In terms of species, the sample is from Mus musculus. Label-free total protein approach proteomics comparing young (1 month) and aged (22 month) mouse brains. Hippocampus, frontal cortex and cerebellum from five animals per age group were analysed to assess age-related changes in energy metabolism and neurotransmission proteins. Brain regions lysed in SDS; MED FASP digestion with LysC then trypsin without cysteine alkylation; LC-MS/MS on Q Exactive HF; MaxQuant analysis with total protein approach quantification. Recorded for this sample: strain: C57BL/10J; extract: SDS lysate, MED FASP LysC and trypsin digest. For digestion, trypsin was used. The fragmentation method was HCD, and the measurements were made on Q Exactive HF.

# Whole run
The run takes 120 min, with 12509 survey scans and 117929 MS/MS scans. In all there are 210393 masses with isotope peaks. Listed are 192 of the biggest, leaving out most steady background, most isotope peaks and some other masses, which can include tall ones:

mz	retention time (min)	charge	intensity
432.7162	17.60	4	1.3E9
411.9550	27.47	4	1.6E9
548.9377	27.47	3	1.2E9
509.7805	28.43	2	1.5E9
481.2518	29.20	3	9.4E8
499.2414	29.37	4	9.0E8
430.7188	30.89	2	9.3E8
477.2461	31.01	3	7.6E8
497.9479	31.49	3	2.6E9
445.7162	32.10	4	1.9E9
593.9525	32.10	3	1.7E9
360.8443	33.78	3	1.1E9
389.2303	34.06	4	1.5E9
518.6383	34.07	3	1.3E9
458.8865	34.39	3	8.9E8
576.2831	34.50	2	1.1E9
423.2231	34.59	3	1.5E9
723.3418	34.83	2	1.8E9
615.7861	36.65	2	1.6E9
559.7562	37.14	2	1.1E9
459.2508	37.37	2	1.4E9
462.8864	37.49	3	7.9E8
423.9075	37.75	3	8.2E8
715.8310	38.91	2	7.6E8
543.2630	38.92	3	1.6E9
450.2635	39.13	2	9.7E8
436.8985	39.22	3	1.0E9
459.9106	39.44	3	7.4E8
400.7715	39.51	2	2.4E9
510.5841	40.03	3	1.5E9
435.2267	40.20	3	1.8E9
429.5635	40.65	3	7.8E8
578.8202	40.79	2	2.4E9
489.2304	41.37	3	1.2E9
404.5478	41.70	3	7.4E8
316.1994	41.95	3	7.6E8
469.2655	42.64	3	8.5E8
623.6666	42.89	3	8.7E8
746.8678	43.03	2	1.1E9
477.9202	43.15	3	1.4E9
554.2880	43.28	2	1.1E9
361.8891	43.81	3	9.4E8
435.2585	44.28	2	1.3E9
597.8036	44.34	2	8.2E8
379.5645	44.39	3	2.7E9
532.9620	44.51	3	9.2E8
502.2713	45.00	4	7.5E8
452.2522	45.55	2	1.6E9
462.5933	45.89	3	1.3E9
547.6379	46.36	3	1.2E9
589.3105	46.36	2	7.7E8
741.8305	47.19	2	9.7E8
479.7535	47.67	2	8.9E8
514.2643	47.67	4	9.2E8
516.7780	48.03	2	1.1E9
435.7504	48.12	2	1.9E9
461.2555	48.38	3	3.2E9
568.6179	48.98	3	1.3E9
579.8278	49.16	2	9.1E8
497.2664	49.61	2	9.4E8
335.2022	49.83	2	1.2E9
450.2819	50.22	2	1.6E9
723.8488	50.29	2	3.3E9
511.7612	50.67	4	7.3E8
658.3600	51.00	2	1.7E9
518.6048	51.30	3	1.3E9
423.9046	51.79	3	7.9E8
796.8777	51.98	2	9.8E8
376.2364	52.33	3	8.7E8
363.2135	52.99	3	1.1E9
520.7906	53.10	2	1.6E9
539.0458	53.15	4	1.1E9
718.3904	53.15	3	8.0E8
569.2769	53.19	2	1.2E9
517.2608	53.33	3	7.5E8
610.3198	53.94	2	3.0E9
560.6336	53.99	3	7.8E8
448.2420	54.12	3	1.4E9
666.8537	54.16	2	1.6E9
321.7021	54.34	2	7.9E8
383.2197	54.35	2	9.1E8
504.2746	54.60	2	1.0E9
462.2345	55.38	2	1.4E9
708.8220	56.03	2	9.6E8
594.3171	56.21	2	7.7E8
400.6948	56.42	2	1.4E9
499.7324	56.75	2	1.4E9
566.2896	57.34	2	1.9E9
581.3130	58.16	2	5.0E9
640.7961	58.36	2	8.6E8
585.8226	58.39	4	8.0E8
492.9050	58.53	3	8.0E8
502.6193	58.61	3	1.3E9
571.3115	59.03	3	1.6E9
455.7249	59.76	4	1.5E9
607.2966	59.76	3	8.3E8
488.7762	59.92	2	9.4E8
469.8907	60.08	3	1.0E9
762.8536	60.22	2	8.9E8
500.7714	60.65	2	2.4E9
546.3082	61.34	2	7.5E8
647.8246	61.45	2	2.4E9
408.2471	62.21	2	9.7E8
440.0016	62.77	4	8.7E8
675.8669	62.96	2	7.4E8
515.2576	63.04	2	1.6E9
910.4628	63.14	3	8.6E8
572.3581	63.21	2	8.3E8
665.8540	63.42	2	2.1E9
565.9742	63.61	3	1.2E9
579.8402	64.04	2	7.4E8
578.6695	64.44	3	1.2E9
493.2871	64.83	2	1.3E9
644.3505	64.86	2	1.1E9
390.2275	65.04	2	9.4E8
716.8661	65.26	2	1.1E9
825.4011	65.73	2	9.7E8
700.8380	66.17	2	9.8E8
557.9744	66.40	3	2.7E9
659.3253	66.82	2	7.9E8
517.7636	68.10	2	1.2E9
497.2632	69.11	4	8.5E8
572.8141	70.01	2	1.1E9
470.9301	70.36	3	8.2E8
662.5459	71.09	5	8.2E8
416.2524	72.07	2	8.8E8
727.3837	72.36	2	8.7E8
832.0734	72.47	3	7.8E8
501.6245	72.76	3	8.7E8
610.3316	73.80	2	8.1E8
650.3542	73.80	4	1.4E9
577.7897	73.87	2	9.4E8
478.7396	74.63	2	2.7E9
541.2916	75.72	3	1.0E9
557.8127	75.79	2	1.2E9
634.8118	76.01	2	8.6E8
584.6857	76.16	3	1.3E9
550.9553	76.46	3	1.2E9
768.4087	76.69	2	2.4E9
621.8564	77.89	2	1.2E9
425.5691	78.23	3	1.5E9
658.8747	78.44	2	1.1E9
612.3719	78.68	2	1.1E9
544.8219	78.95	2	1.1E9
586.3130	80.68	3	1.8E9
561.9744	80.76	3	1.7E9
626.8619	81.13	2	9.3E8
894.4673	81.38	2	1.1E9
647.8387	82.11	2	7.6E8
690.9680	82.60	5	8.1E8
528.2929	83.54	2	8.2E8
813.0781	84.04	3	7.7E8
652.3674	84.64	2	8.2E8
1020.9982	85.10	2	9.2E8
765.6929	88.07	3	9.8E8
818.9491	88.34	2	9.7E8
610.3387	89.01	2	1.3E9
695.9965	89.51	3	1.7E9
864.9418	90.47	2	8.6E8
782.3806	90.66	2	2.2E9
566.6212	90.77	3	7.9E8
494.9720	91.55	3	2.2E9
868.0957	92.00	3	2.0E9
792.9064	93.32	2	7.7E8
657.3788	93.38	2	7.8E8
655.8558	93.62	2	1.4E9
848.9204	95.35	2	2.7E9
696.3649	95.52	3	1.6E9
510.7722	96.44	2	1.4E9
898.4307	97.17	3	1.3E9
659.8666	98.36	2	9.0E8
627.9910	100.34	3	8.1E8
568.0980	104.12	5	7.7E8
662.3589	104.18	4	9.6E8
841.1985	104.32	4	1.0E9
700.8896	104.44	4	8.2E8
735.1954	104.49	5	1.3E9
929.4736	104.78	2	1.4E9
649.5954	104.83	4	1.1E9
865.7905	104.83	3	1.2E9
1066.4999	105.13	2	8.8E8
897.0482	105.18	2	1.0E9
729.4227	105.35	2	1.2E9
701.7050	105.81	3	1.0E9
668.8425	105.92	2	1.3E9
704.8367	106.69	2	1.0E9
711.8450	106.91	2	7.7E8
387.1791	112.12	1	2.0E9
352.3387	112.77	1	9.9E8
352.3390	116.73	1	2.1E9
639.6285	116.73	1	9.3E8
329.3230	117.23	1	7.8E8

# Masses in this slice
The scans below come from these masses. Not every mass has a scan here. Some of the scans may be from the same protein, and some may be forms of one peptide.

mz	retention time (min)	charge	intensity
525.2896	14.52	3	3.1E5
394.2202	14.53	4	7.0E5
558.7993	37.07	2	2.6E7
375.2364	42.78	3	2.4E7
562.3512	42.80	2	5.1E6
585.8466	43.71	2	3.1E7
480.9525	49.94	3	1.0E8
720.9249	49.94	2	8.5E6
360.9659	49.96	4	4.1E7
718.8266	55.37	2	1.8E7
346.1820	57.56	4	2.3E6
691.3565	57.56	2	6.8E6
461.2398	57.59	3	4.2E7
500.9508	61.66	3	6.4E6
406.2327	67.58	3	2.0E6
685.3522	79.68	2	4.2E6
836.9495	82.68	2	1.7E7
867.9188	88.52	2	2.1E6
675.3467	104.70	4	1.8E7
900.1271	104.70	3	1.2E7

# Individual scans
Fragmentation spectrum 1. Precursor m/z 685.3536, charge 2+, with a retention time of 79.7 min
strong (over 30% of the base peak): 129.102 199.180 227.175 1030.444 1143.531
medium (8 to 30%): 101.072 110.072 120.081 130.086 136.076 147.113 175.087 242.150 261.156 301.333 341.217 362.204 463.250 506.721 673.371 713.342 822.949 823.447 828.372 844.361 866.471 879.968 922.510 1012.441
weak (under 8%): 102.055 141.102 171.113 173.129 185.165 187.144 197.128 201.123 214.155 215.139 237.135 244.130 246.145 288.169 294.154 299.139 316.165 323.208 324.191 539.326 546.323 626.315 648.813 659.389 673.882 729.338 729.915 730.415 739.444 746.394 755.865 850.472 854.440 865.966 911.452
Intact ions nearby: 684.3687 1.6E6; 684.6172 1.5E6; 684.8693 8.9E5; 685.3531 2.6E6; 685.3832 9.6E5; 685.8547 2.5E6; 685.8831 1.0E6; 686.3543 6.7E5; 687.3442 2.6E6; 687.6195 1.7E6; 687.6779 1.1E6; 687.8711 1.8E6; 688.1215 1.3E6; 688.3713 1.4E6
Explained peaks: nothing assigned
Best candidate: no peptide assigned

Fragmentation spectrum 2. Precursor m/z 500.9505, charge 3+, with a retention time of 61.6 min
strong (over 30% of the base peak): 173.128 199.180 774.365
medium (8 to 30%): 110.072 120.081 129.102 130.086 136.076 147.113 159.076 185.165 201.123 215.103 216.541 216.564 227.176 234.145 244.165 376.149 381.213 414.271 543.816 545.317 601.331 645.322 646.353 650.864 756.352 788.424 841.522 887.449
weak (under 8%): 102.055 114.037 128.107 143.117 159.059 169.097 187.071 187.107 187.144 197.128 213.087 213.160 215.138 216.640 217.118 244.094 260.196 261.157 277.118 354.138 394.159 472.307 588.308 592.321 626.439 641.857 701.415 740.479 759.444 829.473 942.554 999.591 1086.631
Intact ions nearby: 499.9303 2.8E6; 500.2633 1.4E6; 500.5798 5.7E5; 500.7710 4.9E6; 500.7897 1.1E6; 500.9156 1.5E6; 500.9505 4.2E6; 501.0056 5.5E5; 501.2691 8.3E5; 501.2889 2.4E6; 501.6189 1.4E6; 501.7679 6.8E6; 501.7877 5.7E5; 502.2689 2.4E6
Explained peaks:
- 129.102: y1-H2O
- 130.086: y1-NH3
- 147.113: y1
- 173.128: a2
- 201.123: b2
- 244.165: y2
- 543.816: y10++
- 592.321: y11-H2O++
- 601.331: y11++
- 626.439: y5
- 641.857: y12-H2O++
- 650.864: y12++
- 740.479: y6
- 841.522: y7
- 999.591: y9
- 1086.631: y10
Best candidate: SIVDSGTTNLRLPK
Assignment confidence: 99%
Probably co-isolated: LIETYFSK, 2+, precursor 500.77. Ions: b2 227.176, y2 234.145, y3 381.213, y5 645.322, y6 774.365, y7 887.449

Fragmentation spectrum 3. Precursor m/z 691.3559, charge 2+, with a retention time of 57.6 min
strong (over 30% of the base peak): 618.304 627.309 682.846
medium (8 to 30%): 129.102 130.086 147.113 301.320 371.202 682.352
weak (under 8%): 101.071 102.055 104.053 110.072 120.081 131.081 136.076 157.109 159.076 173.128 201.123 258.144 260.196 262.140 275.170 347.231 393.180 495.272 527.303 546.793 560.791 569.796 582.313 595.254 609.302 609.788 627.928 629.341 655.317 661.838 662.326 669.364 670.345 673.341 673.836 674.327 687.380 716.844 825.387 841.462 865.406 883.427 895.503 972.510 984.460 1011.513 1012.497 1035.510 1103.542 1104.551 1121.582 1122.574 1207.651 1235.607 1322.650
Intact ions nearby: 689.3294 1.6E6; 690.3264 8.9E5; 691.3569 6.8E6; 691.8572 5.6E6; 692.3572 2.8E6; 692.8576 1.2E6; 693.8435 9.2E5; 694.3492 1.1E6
Explained peaks:
- 104.053: imm(M)
- 120.081: imm(F)
- 129.102: y1-H2O
- 130.086: y1-NH3
- 147.113: y1
- 262.140: y2
- 371.202: b3
- 393.180: y3
- 495.272: b8++
- 527.303: b4
- 560.791: b9++
- 595.254: y5
- 609.302: b10-H2O++
- 609.788: b10-NH3++
- 618.304: b10++
- 682.352: precursor-H2O++
- 682.846: precursor-NH3++
- 841.462: b7-NH3
- 972.510: b8-NH3
- 1011.513: y8
- 1103.542: b9-NH3
- 1235.607: b10
Best candidate: RVDRIFAMMDK
Assignment confidence: 99%

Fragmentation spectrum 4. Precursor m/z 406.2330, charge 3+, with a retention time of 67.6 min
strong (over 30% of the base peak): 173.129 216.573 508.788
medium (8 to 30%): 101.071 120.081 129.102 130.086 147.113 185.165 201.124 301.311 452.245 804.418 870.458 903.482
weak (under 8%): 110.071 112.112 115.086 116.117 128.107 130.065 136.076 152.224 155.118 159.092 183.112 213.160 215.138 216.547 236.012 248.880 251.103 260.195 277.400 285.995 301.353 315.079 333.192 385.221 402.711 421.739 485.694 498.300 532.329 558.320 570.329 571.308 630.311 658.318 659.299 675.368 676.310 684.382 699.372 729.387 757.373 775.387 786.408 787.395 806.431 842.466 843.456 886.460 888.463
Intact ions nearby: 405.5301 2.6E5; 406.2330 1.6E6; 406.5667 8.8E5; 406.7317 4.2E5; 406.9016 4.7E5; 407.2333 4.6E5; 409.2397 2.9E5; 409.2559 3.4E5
Explained peaks:
- 129.102: y1-H2O
- 130.086: y1-NH3
- 147.113: y1
- 159.092: imm(W)
- 173.129: a2
- 183.112: b2-H2O
- 185.165: int. VI-CO
- 201.124: b2
- 213.160: int. VI
- 333.192: y2
- 385.221: int. VER
- 402.711: y5++
- 452.245: y6++
- 498.300: int. IVER
- 508.788: y7++
- 558.320: y8++
- 675.368: y4
- 786.408: y5-H2O
- 787.395: y5-NH3
- 804.418: y5
- 886.460: y6-NH3
- 903.482: y6
Best candidate: TVIVERWWK
Assignment confidence: 99%

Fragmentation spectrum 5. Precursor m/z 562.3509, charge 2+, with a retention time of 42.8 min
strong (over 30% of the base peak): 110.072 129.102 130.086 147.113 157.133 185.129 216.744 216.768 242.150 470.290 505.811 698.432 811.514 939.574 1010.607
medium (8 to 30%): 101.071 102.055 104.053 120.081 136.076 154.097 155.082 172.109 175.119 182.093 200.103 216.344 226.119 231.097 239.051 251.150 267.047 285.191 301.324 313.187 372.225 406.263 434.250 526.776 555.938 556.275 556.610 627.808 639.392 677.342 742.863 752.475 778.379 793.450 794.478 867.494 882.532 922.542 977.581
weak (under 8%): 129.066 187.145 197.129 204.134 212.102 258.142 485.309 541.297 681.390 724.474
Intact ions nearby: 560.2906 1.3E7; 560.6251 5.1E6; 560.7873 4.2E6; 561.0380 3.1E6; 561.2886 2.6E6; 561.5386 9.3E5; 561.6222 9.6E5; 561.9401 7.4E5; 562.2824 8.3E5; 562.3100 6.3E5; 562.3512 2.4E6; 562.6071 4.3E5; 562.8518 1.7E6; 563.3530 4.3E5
Explained peaks:
- 101.071: imm(Q)
- 129.066: int. AG
- 129.102: y1-H2O
- 130.086: y1-NH3
- 147.113: y1
- 157.133: a2
- 185.129: b2
- 200.103: int. AGA
- 226.119: int. PQ
- 242.150: b3
- 258.142: y2-NH3
- 285.191: a4
- 313.187: b4
- 372.225: y3
- 406.263: y7++
- 470.290: y9++
- 485.309: y4
- 505.811: y10++
- 639.392: b7
- 698.432: y6
- 752.475: b8
- 811.514: y7
- 922.542: y9-NH3
- 939.574: y9
- 977.581: b10
- 1010.607: y10
Best candidate: LAGALGRLPQK
Assignment confidence: 99%

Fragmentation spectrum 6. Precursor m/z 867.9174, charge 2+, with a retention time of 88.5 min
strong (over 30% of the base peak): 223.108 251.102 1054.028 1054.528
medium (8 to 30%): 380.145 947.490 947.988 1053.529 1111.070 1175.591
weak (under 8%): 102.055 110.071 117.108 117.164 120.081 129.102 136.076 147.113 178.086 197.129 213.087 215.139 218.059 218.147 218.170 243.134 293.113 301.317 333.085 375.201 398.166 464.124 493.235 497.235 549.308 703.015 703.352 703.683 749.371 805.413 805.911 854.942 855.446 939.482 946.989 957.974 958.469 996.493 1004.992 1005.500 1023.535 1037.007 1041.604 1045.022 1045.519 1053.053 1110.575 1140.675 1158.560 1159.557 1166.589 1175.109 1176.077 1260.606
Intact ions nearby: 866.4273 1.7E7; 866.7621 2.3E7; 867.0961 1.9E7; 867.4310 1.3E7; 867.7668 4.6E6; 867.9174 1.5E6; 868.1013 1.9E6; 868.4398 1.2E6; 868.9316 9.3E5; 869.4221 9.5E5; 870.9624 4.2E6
Explained peaks:
- 129.102: y1-H2O
- 147.113: y1
- 218.059: b2
- 333.085: b3
- 464.124: b4
- 1041.604: y10
- 1140.675: y11
Best candidate: NCDMMVGNQALIQGLK
Assignment confidence: 90%

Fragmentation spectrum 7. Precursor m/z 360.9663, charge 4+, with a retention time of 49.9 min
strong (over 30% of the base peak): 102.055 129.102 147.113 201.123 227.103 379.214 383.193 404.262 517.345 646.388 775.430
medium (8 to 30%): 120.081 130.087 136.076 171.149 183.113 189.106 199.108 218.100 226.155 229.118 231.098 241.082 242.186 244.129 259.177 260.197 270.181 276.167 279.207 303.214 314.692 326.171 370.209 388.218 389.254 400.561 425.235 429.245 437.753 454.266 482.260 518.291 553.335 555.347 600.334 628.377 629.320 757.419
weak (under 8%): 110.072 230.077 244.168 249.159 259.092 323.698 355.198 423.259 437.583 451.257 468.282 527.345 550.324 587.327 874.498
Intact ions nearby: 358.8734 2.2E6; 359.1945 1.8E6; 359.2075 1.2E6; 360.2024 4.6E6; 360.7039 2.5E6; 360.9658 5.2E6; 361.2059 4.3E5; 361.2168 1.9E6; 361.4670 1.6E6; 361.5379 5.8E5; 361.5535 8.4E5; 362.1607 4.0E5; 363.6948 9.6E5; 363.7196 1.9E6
Explained peaks:
- 102.055: imm(E)
- 129.102: y1-H2O
- 130.087: y1-NH3
- 147.113: y1
- 199.108: int. PE-CO
- 201.123: int. EV-CO
- 226.155: int. KP
- 227.103: int. PE
- 229.118: int. EV
- 231.098: int. EE-CO
- 241.082: int. EE-H2O
- 242.186: b2
- 259.092: int. EE
- 259.177: y4++
- 303.214: y2
- 314.692: y5-H2O++
- 323.698: y5++
- 326.171: int. PEV
- 355.198: int. KPE
- 379.214: y6-H2O++
- 388.218: y6++
- 400.561: y10+++
- 404.262: y3
- 437.753: y7++
- 451.257: b4-NH3
- 454.266: int. KPEV
- 468.282: b4
- 517.345: y4
- 550.324: b5-NH3
- 600.334: y10++
- 628.377: y5-H2O
- 646.388: y5
- 757.419: y6-H2O
- 775.430: y6
- 874.498: y7
Best candidate: LKPEVVEELTRK
Assignment confidence: 99%

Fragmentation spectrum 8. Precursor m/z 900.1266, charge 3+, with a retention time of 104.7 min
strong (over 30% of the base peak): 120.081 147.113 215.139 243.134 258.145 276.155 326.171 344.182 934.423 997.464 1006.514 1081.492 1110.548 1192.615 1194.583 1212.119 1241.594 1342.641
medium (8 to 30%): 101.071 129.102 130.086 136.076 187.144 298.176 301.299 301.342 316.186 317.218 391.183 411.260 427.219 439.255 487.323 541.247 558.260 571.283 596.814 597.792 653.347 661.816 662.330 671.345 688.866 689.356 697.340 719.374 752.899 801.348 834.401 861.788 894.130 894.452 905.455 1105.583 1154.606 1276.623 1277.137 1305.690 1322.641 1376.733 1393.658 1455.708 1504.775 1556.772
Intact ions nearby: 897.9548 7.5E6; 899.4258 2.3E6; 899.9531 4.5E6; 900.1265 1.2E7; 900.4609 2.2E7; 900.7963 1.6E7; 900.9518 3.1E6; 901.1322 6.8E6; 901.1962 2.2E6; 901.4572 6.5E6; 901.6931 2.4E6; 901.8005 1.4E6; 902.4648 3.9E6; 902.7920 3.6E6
Explained peaks:
- 101.071: imm(Q)
- 120.081: imm(F)
- 129.102: y1-H2O
- 130.086: y1-NH3
- 147.113: y1
- 187.144: int. TL-CO
- 215.139: int. TL
- 243.134: int. IE
- 258.145: y2-H2O
- 276.155: y2
- 391.183: y3
- 541.247: b9++
- 571.283: b5
- 596.814: y11++
- 597.792: b10++
- 653.347: y12++
- 661.816: b11++
- 662.330: y6
- 688.866: y13++
- 697.340: b12++
- 752.899: y14++
- 861.788: y23+++
- 894.130: precursor-H2O+++
- 894.452: precursor-NH3+++
- 905.455: y8
- 934.423: b8
- 1006.514: y9
- 1081.492: b9
- 1105.583: y10
- 1154.606: b21++
- 1192.615: y11
- 1194.583: b10
- 1212.119: b22++
- 1276.623: b23++
- 1305.690: y12
- 1322.641: b11
- 1376.733: y13
- 1393.658: b12
- 1504.775: y14
Best candidate: DGRIEFSEFIQALSVTSRGTLDEK
Assignment confidence: 99%

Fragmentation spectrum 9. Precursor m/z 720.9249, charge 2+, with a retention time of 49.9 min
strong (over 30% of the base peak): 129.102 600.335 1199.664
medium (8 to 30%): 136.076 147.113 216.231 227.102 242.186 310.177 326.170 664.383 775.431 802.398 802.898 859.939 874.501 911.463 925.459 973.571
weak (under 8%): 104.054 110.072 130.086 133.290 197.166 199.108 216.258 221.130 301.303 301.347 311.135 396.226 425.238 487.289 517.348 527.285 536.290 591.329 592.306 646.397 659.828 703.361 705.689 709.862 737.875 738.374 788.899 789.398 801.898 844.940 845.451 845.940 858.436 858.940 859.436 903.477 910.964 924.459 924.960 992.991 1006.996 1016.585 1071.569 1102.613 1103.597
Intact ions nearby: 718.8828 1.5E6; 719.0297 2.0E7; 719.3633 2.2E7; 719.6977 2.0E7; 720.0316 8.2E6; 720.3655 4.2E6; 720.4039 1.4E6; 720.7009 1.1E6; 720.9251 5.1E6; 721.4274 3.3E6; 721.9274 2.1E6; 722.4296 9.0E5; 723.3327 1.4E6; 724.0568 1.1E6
The same neutral mass as scan 7, in a different charge state and at about the same time. Shared peaks include scan 7's b2, y1, y4, y5, y6, y7 and y10++.
Explained peaks:
- 129.102: y1-H2O
- 130.086: y1-NH3
- 147.113: y1
- 199.108: int. PE-CO
- 227.102: int. PE
- 242.186: b2
- 326.170: int. PEV
- 425.238: int. PEVV
- 487.289: y8++
- 517.348: y4
- 591.329: y10-H2O++
- 600.335: y10++
- 646.397: y5
- 664.383: y11++
- 775.431: y6
- 874.501: y7
- 973.571: y8
- 1102.613: y9
- 1199.664: y10
Best candidate: LKPEVVEELTRK
Assignment confidence: 99%

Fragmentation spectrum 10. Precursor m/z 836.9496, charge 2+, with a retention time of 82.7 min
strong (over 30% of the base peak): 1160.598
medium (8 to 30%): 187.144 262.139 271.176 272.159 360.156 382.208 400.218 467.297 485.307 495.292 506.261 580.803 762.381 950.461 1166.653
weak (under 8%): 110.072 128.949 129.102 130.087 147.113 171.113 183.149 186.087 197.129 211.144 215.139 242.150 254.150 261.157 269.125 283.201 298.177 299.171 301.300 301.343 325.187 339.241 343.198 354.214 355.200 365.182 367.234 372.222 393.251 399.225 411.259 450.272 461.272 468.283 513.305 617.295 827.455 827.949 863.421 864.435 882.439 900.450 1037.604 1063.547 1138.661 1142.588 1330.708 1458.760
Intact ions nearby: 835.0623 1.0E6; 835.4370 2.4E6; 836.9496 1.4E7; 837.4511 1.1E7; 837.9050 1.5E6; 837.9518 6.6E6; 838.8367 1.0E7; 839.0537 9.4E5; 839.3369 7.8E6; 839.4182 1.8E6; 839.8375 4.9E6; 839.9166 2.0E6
Explained peaks: nothing assigned
Best candidate: unknown

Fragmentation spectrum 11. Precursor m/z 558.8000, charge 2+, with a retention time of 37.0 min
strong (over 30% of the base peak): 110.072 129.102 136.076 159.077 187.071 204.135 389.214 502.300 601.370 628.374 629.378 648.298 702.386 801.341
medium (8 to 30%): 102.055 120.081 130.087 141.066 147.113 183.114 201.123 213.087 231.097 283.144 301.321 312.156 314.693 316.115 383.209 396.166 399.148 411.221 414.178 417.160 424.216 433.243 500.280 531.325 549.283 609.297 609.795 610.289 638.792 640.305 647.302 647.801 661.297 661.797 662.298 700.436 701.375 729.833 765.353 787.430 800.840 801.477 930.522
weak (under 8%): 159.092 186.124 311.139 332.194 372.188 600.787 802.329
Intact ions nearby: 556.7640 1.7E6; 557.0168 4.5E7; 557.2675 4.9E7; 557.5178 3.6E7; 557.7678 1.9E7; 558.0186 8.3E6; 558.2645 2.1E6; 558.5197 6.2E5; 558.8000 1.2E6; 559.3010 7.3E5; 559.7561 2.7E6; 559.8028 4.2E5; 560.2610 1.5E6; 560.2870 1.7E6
Explained peaks: nothing assigned
Best candidate: unidentified

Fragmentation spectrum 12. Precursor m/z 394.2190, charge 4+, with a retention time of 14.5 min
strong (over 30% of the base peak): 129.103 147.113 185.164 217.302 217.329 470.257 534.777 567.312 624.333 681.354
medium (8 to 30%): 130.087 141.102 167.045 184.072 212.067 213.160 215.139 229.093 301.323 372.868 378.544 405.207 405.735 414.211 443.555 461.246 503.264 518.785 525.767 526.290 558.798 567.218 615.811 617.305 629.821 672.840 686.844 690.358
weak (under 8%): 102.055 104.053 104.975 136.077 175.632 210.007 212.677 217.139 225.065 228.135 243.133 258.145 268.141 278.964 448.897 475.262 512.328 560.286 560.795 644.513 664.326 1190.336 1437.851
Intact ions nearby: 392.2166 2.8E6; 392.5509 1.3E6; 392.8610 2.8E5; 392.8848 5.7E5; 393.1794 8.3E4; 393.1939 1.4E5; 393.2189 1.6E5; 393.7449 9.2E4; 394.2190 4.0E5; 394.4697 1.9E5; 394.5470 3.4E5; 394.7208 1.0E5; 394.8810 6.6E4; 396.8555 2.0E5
Explained peaks:
- 129.103: y1-H2O
- 130.087: y1-NH3
- 136.077: imm(Y)
- 147.113: y1
- 185.164: a2
- 213.160: b2
- 258.145: y2-NH3
- 378.544: y9+++
- 518.785: y8++
- 558.798: y9-NH3++
- 567.312: y9++
- 624.333: y10++
- 672.840: y11-NH3++
- 681.354: y11++
Best candidate: VINNPSYRQRAQK
Assignment confidence: 98%

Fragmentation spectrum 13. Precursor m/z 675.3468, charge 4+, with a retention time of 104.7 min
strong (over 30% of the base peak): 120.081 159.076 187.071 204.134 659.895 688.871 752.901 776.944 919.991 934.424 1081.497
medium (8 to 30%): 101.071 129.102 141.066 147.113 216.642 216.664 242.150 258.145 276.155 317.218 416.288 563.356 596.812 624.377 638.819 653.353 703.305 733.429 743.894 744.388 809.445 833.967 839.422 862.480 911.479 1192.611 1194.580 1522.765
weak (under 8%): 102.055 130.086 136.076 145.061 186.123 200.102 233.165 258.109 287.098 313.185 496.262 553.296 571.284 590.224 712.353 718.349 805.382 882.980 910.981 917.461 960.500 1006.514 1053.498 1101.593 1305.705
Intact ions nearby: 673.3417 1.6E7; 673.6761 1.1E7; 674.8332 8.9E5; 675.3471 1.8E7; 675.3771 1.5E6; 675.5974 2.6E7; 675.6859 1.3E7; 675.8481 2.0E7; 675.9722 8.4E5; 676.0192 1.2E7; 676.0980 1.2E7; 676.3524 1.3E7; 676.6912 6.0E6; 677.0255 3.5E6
Same neutral mass as scan 8, in a different charge state and at about the same time. Shared peaks include that scan's y2, y9, y11, y11++, y12, y12++, y13++ and y14++.
Explained peaks:
- 101.071: imm(Q)
- 102.055: imm(E)
- 120.081: imm(F)
- 129.102: y1-H2O
- 130.086: y1-NH3
- 145.061: a2
- 147.113: y1
- 258.145: y2-H2O
- 276.155: y2
- 313.185: int. IQA
- 553.296: y10++
- 571.284: b5
- 596.812: y11++
- 653.353: y12++
- 688.871: y13++
- 718.349: b6
- 743.894: y14-H2O++
- 744.388: y14-NH3++
- 752.901: y14++
- 805.382: b7
- 809.445: y15++
- 882.980: y16++
- 934.424: b8
- 1006.514: y9
- 1053.498: a9
- 1081.497: b9
- 1192.611: y11
- 1194.580: b10
- 1305.705: y12
Best candidate: DGRIEFSEFIQALSVTSRGTLDEK
Assignment confidence: 99%

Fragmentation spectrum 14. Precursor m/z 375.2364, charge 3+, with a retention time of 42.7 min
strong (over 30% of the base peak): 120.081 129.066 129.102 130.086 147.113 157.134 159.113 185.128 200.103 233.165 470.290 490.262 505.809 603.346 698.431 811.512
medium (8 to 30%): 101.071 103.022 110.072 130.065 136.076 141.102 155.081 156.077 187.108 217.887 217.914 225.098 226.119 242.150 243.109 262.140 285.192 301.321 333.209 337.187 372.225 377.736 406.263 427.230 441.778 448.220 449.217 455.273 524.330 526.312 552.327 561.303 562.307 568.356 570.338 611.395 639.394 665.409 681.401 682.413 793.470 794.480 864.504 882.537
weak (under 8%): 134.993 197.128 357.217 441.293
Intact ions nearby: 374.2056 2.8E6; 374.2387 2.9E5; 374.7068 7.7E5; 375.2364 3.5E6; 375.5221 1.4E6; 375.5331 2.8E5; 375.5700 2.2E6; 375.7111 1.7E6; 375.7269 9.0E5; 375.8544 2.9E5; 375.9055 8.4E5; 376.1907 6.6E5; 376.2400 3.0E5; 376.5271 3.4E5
The same neutral mass as scan 5, at another charge and at about the same time. The peaks in common include scan 5's b7, y1, y3, y6, y7, y7++, y9++ and y10++.
Explained peaks:
- 101.071: imm(Q)
- 129.102: y1-H2O
- 130.086: y1-NH3
- 147.113: y1
- 157.134: a2
- 185.128: b2
- 200.103: int. AGA
- 242.150: b3
- 372.225: y3
- 406.263: y7++
- 441.778: y8++
- 470.290: y9++
- 505.809: y10++
- 611.395: a7
- 639.394: b7
- 681.401: y6-NH3
- 698.431: y6
- 811.512: y7
Best candidate: LAGALGRLPQK
Assignment confidence: 99%

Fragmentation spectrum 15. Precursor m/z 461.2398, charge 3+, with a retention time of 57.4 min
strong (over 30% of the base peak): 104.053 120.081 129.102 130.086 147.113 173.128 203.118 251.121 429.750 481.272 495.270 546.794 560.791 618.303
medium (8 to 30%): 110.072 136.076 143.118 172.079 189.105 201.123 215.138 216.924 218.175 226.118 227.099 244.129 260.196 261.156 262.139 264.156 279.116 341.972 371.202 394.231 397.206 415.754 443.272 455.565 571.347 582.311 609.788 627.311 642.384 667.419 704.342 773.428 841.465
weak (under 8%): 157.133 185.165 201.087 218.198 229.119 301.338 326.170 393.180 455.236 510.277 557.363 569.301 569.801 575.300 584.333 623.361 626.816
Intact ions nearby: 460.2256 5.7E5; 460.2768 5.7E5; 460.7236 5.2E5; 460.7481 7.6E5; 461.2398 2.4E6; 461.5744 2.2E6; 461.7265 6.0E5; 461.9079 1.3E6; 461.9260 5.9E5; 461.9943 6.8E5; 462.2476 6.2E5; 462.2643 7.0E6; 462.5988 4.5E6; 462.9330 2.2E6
Same neutral mass as scan 3, in a different charge state and at about the same time. Recurring here: that scan's b3, b8++, b9++, b10++, y1, y2 and y3.
Explained peaks:
- 104.053: imm(M)
- 120.081: b2-NH3++
- 129.102: y1-H2O
- 130.086: y1-NH3
- 147.113: y1
- 244.129: y2-H2O
- 262.139: y2
- 264.156: b4++
- 371.202: b3
- 393.180: y3
- 394.231: b6++
- 429.750: b7++
- 455.236: precursor-H2O+++
- 455.565: precursor-NH3+++
- 495.270: b8++
- 510.277: b4-NH3
- 560.791: b9++
- 609.788: b10-NH3++
- 618.303: b10++
- 623.361: b5-NH3
- 841.465: b7-NH3
Best candidate: RVDRIFAMMDK
Assignment confidence: 99%

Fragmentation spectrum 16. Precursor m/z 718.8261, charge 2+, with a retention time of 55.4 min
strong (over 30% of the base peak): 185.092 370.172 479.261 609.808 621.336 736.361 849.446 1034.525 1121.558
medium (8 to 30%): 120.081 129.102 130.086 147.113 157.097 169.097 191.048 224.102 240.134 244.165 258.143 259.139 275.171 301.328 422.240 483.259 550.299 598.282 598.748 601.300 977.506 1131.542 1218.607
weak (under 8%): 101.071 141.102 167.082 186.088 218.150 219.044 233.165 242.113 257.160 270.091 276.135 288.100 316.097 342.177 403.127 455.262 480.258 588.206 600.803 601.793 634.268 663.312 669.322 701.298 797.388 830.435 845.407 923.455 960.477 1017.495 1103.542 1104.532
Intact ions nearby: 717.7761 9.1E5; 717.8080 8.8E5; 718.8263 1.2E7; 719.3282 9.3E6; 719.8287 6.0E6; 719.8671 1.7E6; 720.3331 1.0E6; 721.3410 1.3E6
Explained peaks:
- 101.071: imm(Q)
- 120.081: imm(F)
- 129.102: y1-H2O
- 130.086: y1-NH3
- 147.113: y1
- 157.097: int. PS-CO
- 167.082: int. PS-H2O
- 185.092: int. PS
- 186.088: int. GQ
- 191.048: a2
- 219.044: b2
- 224.102: int. PSG-H2O
- 242.113: int. PSG
- 257.160: y2-H2O
- 258.143: y2-NH3
- 275.171: y2
- 276.135: int. FQ
- 288.100: a3
- 316.097: b3
- 370.172: int. PSGQ
- 403.127: b4
- 422.240: y3
- 479.261: y4
- 483.259: int. PSGQL
- 550.299: y5
- 588.206: b6
- 598.282: int. PSGQLD
- 600.803: y12-H2O++
- 601.300: y12-NH3++
- 609.808: y12++
- 621.336: y6
- 701.298: b7
- 736.361: y7
- 849.446: y8
- 960.477: y9-NH3
- 977.506: y9
- 1017.495: y10-NH3
- 1034.525: y10
- 1103.542: y11-H2O
- 1104.532: y11-NH3
- 1121.558: y11
- 1218.607: y12
Best candidate: DCPSGQLDAAGFQK
Assignment confidence: 99%

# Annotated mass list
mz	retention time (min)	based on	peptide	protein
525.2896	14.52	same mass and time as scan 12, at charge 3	VINNPSYRQRAQK	Ugt8
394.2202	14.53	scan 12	VINNPSYRQRAQK	Ugt8
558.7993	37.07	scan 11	unassigned	-
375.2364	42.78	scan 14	LAGALGRLPQK	Ugt8
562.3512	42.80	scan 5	LAGALGRLPQK	Ugt8
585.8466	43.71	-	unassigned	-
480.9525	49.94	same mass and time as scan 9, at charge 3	LKPEVVEELTRK	Ncs1
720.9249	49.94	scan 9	LKPEVVEELTRK	Ncs1
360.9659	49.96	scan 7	LKPEVVEELTRK	Ncs1
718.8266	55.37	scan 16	DCPSGQLDAAGFQK	Ncs1
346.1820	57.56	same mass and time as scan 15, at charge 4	RVDRIFAMMDK	Ncs1
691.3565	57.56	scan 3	RVDRIFAMMDK	Ncs1
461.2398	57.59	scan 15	RVDRIFAMMDK	Ncs1
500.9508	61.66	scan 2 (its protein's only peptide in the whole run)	SIVDSGTTNLRLPK	Bace1 (rests on one peptide)
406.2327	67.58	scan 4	TVIVERWWK	Mrpl9
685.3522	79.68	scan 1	unassigned	-
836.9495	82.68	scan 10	unassigned	-
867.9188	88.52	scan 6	NCDMMVGNQALIQGLK	Ugt8
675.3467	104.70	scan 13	DGRIEFSEFIQALSVTSRGTLDEK	Ncs1
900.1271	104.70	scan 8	DGRIEFSEFIQALSVTSRGTLDEK	Ncs1

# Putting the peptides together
- Scans 3, 7, 8, 9, 13, 15 and 16: 4 peptides of Neuronal calcium sensor 1 (Ncs1, Q8BNY6). These scans cover residues 8-19, 37-50, 77-100 and 148-158 of its 190 residues.
- Scans 5, 6, 12 and 14: 3 peptides of 2-hydroxyacylsphingosine 1-beta-galactosyltransferase (Ugt8, Q64676). These scans cover residues 113-128, 308-318 and 416-428 of its 541 residues.